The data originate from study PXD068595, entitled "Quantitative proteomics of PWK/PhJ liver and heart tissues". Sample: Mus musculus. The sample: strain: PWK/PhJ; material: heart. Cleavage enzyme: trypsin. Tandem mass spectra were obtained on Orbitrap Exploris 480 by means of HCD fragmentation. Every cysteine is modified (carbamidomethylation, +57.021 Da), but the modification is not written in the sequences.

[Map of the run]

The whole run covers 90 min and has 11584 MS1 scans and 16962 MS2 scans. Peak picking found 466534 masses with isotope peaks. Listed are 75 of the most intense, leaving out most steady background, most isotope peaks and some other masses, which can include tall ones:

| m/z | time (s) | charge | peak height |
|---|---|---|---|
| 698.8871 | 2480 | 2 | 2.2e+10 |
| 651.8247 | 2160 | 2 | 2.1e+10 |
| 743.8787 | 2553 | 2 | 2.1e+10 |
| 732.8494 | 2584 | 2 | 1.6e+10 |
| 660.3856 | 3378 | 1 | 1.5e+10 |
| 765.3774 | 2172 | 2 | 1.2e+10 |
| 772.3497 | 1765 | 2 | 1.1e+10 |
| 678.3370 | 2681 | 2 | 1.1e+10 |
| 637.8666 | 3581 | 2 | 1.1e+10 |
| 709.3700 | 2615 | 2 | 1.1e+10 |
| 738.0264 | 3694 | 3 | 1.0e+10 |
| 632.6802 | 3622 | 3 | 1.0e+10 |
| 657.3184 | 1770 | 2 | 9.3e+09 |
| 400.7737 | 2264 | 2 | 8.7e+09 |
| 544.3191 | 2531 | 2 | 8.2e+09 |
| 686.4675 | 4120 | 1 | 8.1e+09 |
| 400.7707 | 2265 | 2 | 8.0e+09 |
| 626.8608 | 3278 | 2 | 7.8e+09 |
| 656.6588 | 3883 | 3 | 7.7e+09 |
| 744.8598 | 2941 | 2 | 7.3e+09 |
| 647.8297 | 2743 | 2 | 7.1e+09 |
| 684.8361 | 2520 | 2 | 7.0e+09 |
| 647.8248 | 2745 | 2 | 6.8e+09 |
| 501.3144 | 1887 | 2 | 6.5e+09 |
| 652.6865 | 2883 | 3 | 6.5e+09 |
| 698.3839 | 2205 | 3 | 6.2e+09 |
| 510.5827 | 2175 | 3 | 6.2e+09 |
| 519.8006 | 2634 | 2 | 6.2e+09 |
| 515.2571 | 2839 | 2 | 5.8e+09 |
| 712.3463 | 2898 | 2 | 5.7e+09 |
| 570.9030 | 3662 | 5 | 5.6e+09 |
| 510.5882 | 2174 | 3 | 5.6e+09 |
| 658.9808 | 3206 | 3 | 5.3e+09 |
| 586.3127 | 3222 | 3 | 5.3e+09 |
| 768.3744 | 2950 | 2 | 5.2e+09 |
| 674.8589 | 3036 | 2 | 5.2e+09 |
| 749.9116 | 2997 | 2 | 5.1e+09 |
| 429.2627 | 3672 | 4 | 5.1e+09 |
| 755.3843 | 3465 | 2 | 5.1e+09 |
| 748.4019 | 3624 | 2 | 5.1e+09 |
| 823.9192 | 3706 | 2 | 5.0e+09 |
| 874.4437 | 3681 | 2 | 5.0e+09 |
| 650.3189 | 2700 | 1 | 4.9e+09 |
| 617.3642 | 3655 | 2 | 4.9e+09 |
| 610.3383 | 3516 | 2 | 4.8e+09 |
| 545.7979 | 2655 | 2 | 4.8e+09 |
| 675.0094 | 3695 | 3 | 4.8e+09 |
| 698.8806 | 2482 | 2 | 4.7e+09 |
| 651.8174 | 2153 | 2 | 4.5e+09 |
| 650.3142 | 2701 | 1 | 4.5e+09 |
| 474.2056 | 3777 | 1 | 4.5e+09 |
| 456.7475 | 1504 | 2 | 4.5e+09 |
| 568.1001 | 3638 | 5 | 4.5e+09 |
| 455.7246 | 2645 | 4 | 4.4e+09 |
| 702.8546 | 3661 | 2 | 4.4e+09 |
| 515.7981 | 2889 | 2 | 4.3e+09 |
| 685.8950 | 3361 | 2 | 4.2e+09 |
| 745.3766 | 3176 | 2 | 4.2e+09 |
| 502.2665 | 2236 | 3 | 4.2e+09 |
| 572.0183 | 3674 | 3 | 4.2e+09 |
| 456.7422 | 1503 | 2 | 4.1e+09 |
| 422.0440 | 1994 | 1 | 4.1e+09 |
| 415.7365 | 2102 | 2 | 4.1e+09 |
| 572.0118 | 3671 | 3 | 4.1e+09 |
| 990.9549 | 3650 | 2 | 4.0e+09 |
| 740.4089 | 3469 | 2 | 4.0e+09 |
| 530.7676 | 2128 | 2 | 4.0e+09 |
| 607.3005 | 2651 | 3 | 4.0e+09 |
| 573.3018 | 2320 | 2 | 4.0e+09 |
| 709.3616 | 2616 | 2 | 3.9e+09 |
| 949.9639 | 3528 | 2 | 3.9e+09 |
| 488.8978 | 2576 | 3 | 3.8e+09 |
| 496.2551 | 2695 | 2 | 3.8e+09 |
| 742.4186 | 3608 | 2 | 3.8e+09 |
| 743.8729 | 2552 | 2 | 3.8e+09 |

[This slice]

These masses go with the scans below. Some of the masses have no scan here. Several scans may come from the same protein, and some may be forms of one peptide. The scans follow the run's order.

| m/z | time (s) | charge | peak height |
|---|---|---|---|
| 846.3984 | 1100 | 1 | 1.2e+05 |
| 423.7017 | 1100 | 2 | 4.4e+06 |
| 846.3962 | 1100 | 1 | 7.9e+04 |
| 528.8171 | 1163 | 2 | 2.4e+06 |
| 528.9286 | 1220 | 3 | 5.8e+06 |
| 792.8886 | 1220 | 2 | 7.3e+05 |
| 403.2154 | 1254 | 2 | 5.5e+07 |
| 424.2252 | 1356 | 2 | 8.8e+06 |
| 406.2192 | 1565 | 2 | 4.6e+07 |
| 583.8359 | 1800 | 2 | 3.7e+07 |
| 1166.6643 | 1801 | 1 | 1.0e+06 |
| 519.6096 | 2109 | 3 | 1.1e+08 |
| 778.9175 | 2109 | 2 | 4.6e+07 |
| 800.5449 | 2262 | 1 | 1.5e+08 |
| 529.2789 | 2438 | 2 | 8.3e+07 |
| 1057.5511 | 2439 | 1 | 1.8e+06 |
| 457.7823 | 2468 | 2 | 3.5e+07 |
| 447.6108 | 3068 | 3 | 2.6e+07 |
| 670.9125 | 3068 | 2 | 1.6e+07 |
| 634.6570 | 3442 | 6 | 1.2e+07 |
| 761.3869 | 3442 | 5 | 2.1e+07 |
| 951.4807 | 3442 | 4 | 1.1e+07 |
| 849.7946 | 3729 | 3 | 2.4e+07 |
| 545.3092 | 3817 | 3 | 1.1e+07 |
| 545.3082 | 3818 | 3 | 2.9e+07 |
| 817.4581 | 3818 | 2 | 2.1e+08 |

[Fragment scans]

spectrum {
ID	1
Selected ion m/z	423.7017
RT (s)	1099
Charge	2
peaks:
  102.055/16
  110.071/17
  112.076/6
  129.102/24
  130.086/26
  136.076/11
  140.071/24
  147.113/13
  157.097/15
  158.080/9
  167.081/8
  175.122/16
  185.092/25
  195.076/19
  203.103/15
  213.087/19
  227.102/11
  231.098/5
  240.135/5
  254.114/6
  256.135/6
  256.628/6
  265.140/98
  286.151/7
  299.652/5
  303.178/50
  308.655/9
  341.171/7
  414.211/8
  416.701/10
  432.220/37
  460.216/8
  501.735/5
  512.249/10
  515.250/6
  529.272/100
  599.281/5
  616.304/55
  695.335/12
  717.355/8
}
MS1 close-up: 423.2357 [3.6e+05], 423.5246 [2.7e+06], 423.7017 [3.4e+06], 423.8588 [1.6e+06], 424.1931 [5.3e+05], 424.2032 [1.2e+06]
Assigned peaks: 529.272 (y4) | 265.140 (y4^2) | 616.304 (y5) | 303.178 (y2) | 432.220 (y3) | 185.092 (int SP) | 213.087 (b2-H2O) | 102.055 (a1) | 157.097 (int SP-CO) | 203.103 (a2) | 227.102 (int PE) | 512.249 (y4-NH3) | 308.655 (y5^2) | 167.081 (int SP-H2O) | 414.211 (y3-H2O) | 717.355 (y6) | 286.151 (y2-NH3) | 256.135 (y4-H2O^2) | 256.628 (y4-NH3^2) | 299.652 (y5-H2O^2) | 599.281 (y5-NH3) | 231.098 (b2)
Top candidate: ETSPEQR [high, 99%]

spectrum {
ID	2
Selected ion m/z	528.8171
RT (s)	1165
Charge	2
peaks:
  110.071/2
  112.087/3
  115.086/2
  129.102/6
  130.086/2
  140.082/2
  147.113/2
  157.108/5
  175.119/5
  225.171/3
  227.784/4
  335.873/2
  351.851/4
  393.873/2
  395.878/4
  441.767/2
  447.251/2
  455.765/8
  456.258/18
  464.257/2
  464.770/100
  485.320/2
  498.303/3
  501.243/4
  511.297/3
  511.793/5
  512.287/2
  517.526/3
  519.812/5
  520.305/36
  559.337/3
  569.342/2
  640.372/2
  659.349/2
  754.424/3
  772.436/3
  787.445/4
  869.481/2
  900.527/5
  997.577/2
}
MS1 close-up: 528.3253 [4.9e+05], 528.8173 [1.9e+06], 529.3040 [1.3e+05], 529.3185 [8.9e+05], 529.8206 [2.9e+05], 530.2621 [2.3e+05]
Assigned peaks: 520.305 (p-NH3^2) | 455.765 (b8^2) | 129.102 (y1-H2O) | 900.527 (y8) | 519.812 (p-H2O^2) | 787.445 (y7) | 498.303 (b4) | 112.087 (imm. R-NH3) | 754.424 (b7) | 559.337 (y5) | 130.086 (y1-NH3) | 147.113 (y1) | 569.342 (b5) | 441.767 (y8-H2O^2) | 447.251 (b8-NH3^2)
Top candidate: RIVEAANRK [high, 99%]

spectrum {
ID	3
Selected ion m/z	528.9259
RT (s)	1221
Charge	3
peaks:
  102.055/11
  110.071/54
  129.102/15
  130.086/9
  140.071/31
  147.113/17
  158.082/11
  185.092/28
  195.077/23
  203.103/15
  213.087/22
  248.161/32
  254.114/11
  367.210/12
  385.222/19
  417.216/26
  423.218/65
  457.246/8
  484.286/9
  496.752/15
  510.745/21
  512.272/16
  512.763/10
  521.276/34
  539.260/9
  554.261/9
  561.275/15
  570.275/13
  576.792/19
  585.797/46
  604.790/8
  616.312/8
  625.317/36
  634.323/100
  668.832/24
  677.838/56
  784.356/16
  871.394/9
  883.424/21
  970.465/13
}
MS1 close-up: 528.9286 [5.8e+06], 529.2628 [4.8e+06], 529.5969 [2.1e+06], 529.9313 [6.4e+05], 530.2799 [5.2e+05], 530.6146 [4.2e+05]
Assigned peaks: 634.323 (y11^2) | 423.218 (y11^3) | 677.838 (y12^2) | 110.071 (imm. H) | 585.797 (y10^2) | 625.317 (y11-H2O^2) | 521.276 (y9^2) | 248.161 (y2) | 185.092 (int SP) | 668.832 (y12-H2O^2) | 213.087 (b2-H2O) | 385.222 (y3) | 576.792 (y10-H2O^2) | 147.113 (y1) | 512.272 (y9-H2O^2) | 129.102 (y1-H2O) | 203.103 (a2) | 367.210 (y3-H2O) | 102.055 (a1) | 512.763 (y9-NH3^2) | 484.286 (y4) | 130.086 (y1-NH3) | 457.246 (y8^2)
Top candidate: ETSPEQRGSEVHTK [high, 99%]

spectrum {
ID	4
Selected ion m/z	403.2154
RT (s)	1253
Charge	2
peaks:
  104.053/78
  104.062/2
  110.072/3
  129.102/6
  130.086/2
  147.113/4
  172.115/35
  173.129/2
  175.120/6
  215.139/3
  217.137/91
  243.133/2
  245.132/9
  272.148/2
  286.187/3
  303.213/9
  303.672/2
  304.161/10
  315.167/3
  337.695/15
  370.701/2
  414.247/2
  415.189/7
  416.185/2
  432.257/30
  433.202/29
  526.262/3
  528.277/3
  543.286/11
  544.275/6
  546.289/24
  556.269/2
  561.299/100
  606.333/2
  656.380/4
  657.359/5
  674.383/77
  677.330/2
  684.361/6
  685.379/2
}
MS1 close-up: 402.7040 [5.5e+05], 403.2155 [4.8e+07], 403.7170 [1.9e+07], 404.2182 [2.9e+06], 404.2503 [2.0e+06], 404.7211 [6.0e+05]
Assigned peaks: 561.299 (y5) | 217.137 (a2) | 104.053 (imm. M) | 674.383 (y6) | 337.695 (y6^2) | 543.286 (y5-H2O) | 245.132 (b2) | 175.120 (y1) | 544.275 (y5-NH3) | 657.359 (y6-NH3) | 272.148 (y5-H2O^2)
Top candidate: MLDSALR [very low, 30%]

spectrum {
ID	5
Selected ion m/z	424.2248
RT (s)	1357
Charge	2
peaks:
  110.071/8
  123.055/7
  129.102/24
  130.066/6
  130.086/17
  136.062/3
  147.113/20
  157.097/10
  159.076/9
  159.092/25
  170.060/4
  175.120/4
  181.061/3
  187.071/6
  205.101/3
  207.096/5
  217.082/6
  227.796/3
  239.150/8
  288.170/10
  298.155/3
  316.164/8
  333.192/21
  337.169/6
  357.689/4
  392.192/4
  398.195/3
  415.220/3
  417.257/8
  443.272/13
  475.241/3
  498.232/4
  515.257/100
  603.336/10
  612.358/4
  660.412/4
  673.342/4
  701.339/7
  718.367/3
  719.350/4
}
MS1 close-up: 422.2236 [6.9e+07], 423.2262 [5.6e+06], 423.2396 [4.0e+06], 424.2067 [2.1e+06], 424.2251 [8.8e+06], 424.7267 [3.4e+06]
Assigned peaks: 515.257 (b5) | 159.092 (imm. W) | 129.102 (y1-H2O) | 333.192 (y2) | 147.113 (y1) | 130.086 (y1-NH3) | 239.150 (b2-NH3) | 316.164 (y2-NH3) | 701.339 (b6) | 673.342 (a6) | 498.232 (b5-NH3) | 415.220 (p-H2O^2)
Top candidate: VRSGDWK [medium, 65%]

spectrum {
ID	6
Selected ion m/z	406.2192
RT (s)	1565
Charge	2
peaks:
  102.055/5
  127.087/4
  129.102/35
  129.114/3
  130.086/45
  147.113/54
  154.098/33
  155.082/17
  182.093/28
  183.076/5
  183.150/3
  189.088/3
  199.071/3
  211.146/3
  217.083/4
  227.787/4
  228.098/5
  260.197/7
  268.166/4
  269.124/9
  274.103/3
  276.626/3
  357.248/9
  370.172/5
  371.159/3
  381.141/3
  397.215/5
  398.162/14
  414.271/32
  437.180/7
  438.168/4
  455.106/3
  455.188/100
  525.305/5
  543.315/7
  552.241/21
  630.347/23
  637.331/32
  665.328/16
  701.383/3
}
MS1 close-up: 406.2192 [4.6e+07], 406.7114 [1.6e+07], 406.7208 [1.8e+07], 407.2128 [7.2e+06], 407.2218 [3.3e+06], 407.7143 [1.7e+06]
Assigned peaks: 455.188 (b4) | 147.113 (y1) | 130.086 (y1-NH3) | 129.102 (y1-H2O) | 637.331 (a6) | 552.241 (b5) | 665.328 (b6) | 357.248 (y3) | 437.180 (b4-H2O) | 260.197 (y2) | 102.055 (a1) | 397.215 (p-H2O^2)
Top candidate: ENNPPLK [low, 50%]

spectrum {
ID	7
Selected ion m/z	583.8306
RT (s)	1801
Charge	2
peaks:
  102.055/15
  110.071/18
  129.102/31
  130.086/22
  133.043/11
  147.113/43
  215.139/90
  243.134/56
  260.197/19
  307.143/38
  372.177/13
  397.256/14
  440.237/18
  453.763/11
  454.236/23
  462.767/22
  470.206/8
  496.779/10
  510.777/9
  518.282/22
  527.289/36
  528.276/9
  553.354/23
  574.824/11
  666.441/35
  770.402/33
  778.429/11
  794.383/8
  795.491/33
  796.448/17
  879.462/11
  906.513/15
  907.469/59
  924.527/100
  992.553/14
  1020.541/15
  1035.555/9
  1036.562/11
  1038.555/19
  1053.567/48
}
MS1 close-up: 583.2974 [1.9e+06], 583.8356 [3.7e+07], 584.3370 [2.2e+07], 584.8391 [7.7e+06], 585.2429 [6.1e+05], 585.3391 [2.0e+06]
Assigned peaks: 924.527 (y7) | 215.139 (a2) | 907.469 (b7) | 243.134 (b2) | 1053.567 (y8) | 147.113 (y1) | 527.289 (y8^2) | 666.441 (y5) | 795.491 (y6) | 770.402 (b6) | 129.102 (y1-H2O) | 454.236 (b7^2) | 553.354 (y4) | 130.086 (y1-NH3) | 462.767 (y7^2) | 518.282 (y8-H2O^2) | 260.197 (y2) | 110.071 (imm. H) | 906.513 (y7-H2O) | 1020.541 (b8) | 102.055 (imm. E) | 397.256 (y3) | 992.553 (a8) | 372.177 (b3) | 574.824 (p-H2O^2) | 1036.562 (y8-H2O+i) | 453.763 (y7-H2O^2) | 510.777 (b8^2) | 528.276 (int EEIR) | 1035.555 (y8-H2O)
Top candidate: LEEEIRHLK [high, 99%]

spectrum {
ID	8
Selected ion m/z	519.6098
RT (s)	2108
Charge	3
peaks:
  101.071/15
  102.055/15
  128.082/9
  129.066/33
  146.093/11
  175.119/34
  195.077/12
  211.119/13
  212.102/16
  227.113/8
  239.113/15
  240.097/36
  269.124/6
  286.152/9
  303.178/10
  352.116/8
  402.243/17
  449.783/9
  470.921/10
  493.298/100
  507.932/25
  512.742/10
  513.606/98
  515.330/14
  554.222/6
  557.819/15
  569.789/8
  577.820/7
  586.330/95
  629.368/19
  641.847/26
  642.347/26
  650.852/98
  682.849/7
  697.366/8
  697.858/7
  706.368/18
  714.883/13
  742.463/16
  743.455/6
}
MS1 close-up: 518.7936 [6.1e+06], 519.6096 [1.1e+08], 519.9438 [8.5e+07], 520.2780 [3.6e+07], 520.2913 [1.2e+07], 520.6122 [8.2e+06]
Assigned peaks: 493.298 (y8^2) | 513.606 (p-H2O^3) | 650.852 (y11^2) | 586.330 (y10^2) | 240.097 (b2-NH3) | 175.119 (y1) | 642.347 (y11-H2O^2+i) | 641.847 (y11-H2O^2) | 629.368 (y5) | 706.368 (y12-NH3^2) | 402.243 (y3) | 742.463 (y6) | 102.055 (imm. E) | 101.071 (a1) | 557.819 (y9^2) | 239.113 (b2-H2O) | 515.330 (y4) | 714.883 (y12^2) | 303.178 (y2) | 512.742 (b9-H2O^2) | 286.152 (y2-NH3) | 449.783 (y7^2) | 577.820 (y10-NH3^2) | 682.849 (b12-H2O^2) | 554.222 (b5-H2O)
Top candidate: QQEGESRLNLVQR [high, 99%]

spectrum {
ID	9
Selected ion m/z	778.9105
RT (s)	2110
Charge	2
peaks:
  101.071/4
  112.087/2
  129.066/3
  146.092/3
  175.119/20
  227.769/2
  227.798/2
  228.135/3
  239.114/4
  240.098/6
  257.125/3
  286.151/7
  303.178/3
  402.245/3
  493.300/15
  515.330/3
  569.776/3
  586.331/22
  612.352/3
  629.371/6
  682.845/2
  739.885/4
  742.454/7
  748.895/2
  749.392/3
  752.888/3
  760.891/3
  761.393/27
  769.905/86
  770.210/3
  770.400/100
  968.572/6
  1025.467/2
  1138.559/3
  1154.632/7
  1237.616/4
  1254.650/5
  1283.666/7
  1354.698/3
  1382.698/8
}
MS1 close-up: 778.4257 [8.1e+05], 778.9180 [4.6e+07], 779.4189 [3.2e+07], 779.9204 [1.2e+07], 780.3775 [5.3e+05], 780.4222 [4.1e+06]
The same neutral mass as scan 8, in a different charge state and at about the same time. The peaks in common include scan 8's y1, y2, y3, y4, y5, y6, y8^2 and y10^2.
Assigned peaks: 770.400 (p-NH3^2) | 769.905 (p-H2O^2) | 586.331 (y10^2) | 175.119 (y1) | 493.300 (y8^2) | 1382.698 (b12) | 742.454 (y6) | 1283.666 (y11-NH3) | 1154.632 (y10-NH3) | 286.151 (y2-NH3) | 240.098 (b2-NH3) | 968.572 (y8-NH3) | 629.371 (y5) | 1254.650 (b11) | 1237.616 (b11-NH3) | 101.071 (a1) | 239.114 (b2-H2O) | 257.125 (b2) | 402.245 (y3) | 1138.559 (b10-NH3) | 612.352 (y5-NH3) | 303.178 (y2) | 569.776 (b10-NH3^2) | 515.330 (y4) | 228.135 (int LN) | 682.845 (b12-H2O^2) | 112.087 (imm. R-NH3) | 1025.467 (b9-NH3)
Top candidate: QQEGESRLNLVQR [high, 99%]

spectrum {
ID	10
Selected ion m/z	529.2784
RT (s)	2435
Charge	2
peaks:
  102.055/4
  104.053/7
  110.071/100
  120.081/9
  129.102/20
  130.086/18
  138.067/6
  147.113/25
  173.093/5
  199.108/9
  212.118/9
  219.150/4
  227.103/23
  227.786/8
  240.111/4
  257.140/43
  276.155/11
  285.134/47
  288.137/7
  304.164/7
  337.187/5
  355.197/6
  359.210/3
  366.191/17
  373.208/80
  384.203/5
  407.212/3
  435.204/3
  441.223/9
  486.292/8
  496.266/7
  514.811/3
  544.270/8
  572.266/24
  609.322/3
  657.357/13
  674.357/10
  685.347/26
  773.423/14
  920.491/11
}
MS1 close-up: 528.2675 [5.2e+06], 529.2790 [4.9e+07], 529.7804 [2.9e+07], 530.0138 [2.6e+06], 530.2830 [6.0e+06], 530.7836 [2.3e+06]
Assigned peaks: 110.071 (imm. H) | 373.208 (y3) | 285.134 (b2) | 257.140 (a2) | 685.347 (b6) | 147.113 (y1) | 572.266 (b5) | 227.103 (int PE) | 129.102 (y1-H2O) | 130.086 (y1-NH3) | 366.191 (b3-H2O) | 773.423 (y7) | 657.357 (a6) | 276.155 (y2) | 920.491 (y8) | 674.357 (y6) | 199.108 (int PE-CO) | 120.081 (imm. F) | 441.223 (b4) | 486.292 (y4) | 544.270 (a5) | 104.053 (imm. M) | 304.164 (int FVG) | 288.137 (int VGM) | 355.197 (y3-H2O) | 384.203 (b3) | 102.055 (imm. E) | 435.204 (int FVGM)
Top candidate: HFVGMLPEK [high, 99%]

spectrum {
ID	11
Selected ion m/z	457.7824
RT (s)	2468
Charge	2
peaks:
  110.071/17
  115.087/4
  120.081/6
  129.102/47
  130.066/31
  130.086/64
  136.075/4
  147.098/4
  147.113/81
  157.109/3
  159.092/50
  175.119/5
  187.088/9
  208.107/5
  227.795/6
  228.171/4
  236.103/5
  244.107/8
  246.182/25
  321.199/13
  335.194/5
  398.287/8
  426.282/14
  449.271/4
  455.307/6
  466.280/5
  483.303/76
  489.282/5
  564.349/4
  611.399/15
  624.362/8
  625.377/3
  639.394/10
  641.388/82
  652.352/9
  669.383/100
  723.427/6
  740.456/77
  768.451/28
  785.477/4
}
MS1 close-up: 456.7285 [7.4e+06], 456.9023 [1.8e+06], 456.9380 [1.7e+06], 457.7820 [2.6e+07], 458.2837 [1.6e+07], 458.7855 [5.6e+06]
Assigned peaks: 669.383 (b6) | 641.388 (a6) | 147.113 (y1) | 740.456 (a7) | 483.303 (b5) | 130.086 (y1-NH3) | 159.092 (imm. W) | 129.102 (y1-H2O) | 768.451 (b7) | 246.182 (y2) | 426.282 (b4) | 652.352 (b6-NH3) | 398.287 (a4) | 244.107 (int GW) | 455.307 (a5) | 489.282 (y4) | 335.194 (b6^2) | 466.280 (b5-NH3) | 228.171 (y2-H2O) | 449.271 (p-NH3^2)
Top candidate: RGLVGWVK [high, 98%]

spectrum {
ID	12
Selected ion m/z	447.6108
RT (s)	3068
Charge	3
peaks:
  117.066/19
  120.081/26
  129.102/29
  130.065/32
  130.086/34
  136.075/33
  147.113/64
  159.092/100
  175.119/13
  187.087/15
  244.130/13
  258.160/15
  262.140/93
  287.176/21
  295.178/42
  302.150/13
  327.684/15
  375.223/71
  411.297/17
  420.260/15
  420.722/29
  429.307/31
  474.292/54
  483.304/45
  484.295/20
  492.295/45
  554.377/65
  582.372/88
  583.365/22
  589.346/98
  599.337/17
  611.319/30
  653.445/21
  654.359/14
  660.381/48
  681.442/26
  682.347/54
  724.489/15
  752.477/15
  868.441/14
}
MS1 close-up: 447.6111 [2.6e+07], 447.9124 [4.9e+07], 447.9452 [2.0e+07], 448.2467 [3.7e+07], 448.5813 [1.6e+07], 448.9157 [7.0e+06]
Assigned peaks: 589.346 (y5) | 582.372 (b5) | 554.377 (a5) | 660.381 (y6) | 492.295 (y4) | 483.304 (b4) | 295.178 (y5^2) | 120.081 (imm. F) | 681.442 (b6) | 653.445 (a6) | 752.477 (b7) | 175.119 (y1) | 302.150 (int PGF)
Top candidate: IRVNVVAPGFIR [high, 99%]

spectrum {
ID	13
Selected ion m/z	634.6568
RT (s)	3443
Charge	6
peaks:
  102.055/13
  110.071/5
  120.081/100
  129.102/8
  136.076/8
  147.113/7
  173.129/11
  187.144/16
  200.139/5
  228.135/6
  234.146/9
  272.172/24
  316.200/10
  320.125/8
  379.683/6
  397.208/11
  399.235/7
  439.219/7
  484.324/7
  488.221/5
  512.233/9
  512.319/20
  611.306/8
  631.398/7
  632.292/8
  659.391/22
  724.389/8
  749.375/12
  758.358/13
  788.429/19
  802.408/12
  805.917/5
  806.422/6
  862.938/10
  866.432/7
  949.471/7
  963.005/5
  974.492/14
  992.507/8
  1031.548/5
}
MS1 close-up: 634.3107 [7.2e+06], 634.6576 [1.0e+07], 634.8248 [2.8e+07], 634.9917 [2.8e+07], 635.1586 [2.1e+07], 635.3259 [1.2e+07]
Assigned peaks: 120.081 (imm. F) | 659.391 (b5) | 512.319 (b4) | 788.429 (b6) | 974.492 (b8) | 102.055 (imm. E) | 758.358 (int PERFNN) | 749.375 (y13^2) | 397.208 (y3) | 862.938 (y15^2) | 512.233 (y4) | 234.146 (y2) | 129.102 (y1-H2O) | 724.389 (y6) | 136.076 (imm. Y) | 611.306 (y5) | 866.432 (b14^2) | 399.235 (b3) | 147.113 (y1) | 484.324 (a4) | 806.422 (y14^2+i) | 228.135 (int LN) | 805.917 (y14^2) | 1031.548 (y9) | 963.005 (y17^2) | 110.071 (imm. H) | 200.139 (int LN-CO)
Top candidate: LRELFEADPERFNNFSLNLNTNHGHILVDYSK [high, 99%]

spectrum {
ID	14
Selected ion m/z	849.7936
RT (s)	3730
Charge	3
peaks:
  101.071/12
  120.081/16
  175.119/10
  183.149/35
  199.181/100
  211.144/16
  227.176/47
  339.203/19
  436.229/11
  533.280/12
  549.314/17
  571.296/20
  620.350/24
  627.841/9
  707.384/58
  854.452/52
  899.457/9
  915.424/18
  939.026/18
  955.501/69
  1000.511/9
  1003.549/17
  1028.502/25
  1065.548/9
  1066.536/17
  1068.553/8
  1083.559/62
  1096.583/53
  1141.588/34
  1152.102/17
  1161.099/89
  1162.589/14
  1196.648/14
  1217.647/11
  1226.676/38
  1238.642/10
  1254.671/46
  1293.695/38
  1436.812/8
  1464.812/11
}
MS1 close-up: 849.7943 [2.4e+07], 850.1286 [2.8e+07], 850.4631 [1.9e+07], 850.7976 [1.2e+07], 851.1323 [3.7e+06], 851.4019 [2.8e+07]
Assigned peaks: 199.181 (a2) | 1161.099 (y20^2) | 955.501 (y8) | 1083.559 (y9) | 707.384 (y6) | 1096.583 (y19^2) | 854.452 (y7) | 227.176 (b2) | 1254.671 (b11) | 1226.676 (a11) | 1293.695 (y11) | 183.149 (int LP-CO) | 1141.588 (b10) | 620.350 (y5) | 571.296 (b10^2) | 339.203 (int PIQ) | 939.026 (y16^2) | 1152.102 (y20-H2O^2) | 1066.536 (y9-NH3) | 549.314 (y4) | 1003.549 (y17^2) | 120.081 (imm. F) | 211.144 (int LP) | 1196.648 (y10) | 533.280 (y9-H2O^2) | 101.071 (imm. Q) | 436.229 (y3) | 1217.647 (y21^2) | 1464.812 (b13) | 175.119 (y1) | 627.841 (b11^2) | 1065.548 (y9-H2O) | 1436.812 (a13)
Top candidate: LLEGEESRINLPIQTFSALNFR [high, 99%]

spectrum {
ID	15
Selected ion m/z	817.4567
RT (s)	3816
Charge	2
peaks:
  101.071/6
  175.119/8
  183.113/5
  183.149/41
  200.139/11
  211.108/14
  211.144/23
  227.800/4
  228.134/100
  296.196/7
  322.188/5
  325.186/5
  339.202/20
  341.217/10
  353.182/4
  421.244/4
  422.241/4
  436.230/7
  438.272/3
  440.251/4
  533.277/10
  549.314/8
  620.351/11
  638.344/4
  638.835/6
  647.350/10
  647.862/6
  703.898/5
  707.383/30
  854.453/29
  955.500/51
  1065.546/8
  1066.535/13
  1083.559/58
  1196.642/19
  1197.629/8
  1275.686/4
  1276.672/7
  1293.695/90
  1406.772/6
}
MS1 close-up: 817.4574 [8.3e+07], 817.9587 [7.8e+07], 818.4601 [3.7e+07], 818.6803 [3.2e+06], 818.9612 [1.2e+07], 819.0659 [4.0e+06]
Relative to scan 14, the neutral mass is about 913.46 Da lighter. The peaks in common include that scan's y4, y5, y6, y7, y8, y9, y10 and y11. Moved by the same mass: scan 14's b10 to 228.134 (b2 here), b11 to 341.217 (b3 here).
Assigned peaks: 228.134 (b2) | 1293.695 (y11) | 1083.559 (y9) | 955.500 (y8) | 183.149 (int LP-CO) | 707.383 (y6) | 854.453 (y7) | 211.144 (int LP) | 339.202 (int PIQ) | 1196.642 (y10) | 211.108 (b2-NH3) | 1066.535 (y9-NH3) | 200.139 (a2) | 620.351 (y5) | 647.350 (y11^2) | 533.277 (y9-H2O^2) | 341.217 (b3) | 549.314 (y4) | 175.119 (y1) | 1065.546 (y9-H2O) | 436.230 (y3) | 1276.672 (y11-NH3) | 638.835 (y11-NH3^2) | 101.071 (imm. Q) | 1406.772 (y12) | 325.186 (int NLP) | 322.188 (y2) | 703.898 (y12^2) | 440.251 (int PIQT) | 638.344 (y11-H2O^2) | 421.244 (b4-NH3) | 1275.686 (y11-H2O) | 438.272 (b4)
Top candidate: INLPIQTFSALNFR [high, 99%]

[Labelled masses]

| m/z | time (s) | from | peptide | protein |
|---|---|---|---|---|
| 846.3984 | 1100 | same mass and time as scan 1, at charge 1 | ETSPEQR | Des |
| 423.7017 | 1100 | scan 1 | ETSPEQR | Des |
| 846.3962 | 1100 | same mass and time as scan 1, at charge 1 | ETSPEQR | Des |
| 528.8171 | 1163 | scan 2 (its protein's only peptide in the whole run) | RIVEAANRK | Ndufaf2 (rests on one peptide) |
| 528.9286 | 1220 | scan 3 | ETSPEQRGSEVHTK | Des |
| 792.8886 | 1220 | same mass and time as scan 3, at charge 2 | ETSPEQRGSEVHTK | Des |
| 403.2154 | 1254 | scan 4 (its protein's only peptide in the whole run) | MLDSALR (only a guess) | Fcho1, if the peptide is right (rests on one peptide) |
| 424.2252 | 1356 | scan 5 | VRSGDWK (uncertain) | Gpi, if the peptide is right |
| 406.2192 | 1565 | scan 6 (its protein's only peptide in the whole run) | ENNPPLK (uncertain) | Cdca5, if the peptide is right (rests on one peptide) |
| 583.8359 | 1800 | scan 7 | LEEEIRHLK | Des |
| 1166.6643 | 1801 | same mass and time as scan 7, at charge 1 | LEEEIRHLK | Des |
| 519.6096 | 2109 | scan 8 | QQEGESRLNLVQR | Ldha (or a close relative) |
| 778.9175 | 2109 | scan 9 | QQEGESRLNLVQR | Ldha (or a close relative) |
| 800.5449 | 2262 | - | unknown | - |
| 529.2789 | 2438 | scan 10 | HFVGMLPEK | Dstn |
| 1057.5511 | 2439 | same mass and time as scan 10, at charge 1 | HFVGMLPEK | Dstn |
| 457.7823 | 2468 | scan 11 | RGLVGWVK | Acyp2 |
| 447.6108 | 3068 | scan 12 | IRVNVVAPGFIR | Cbr4 |
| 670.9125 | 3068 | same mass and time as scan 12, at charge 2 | IRVNVVAPGFIR | Cbr4 |
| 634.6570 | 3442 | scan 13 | LRELFEADPERFNNFSLNLNTNHGHILVDYSK | Gpi |
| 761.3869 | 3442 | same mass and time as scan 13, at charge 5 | LRELFEADPERFNNFSLNLNTNHGHILVDYSK | Gpi |
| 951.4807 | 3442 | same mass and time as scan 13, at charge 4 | LRELFEADPERFNNFSLNLNTNHGHILVDYSK | Gpi |
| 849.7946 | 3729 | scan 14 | LLEGEESRINLPIQTFSALNFR | Des |
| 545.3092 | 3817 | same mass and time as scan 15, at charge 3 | INLPIQTFSALNFR | Des |
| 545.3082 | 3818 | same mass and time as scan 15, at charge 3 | INLPIQTFSALNFR | Des |
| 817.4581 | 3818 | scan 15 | INLPIQTFSALNFR | Des |

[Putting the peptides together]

- Scans 1, 3, 7, 14 and 15: 5 peptides of Desmin (Des, P31001). These scans cover residues 369-377 and 407-442 of its 469 residues.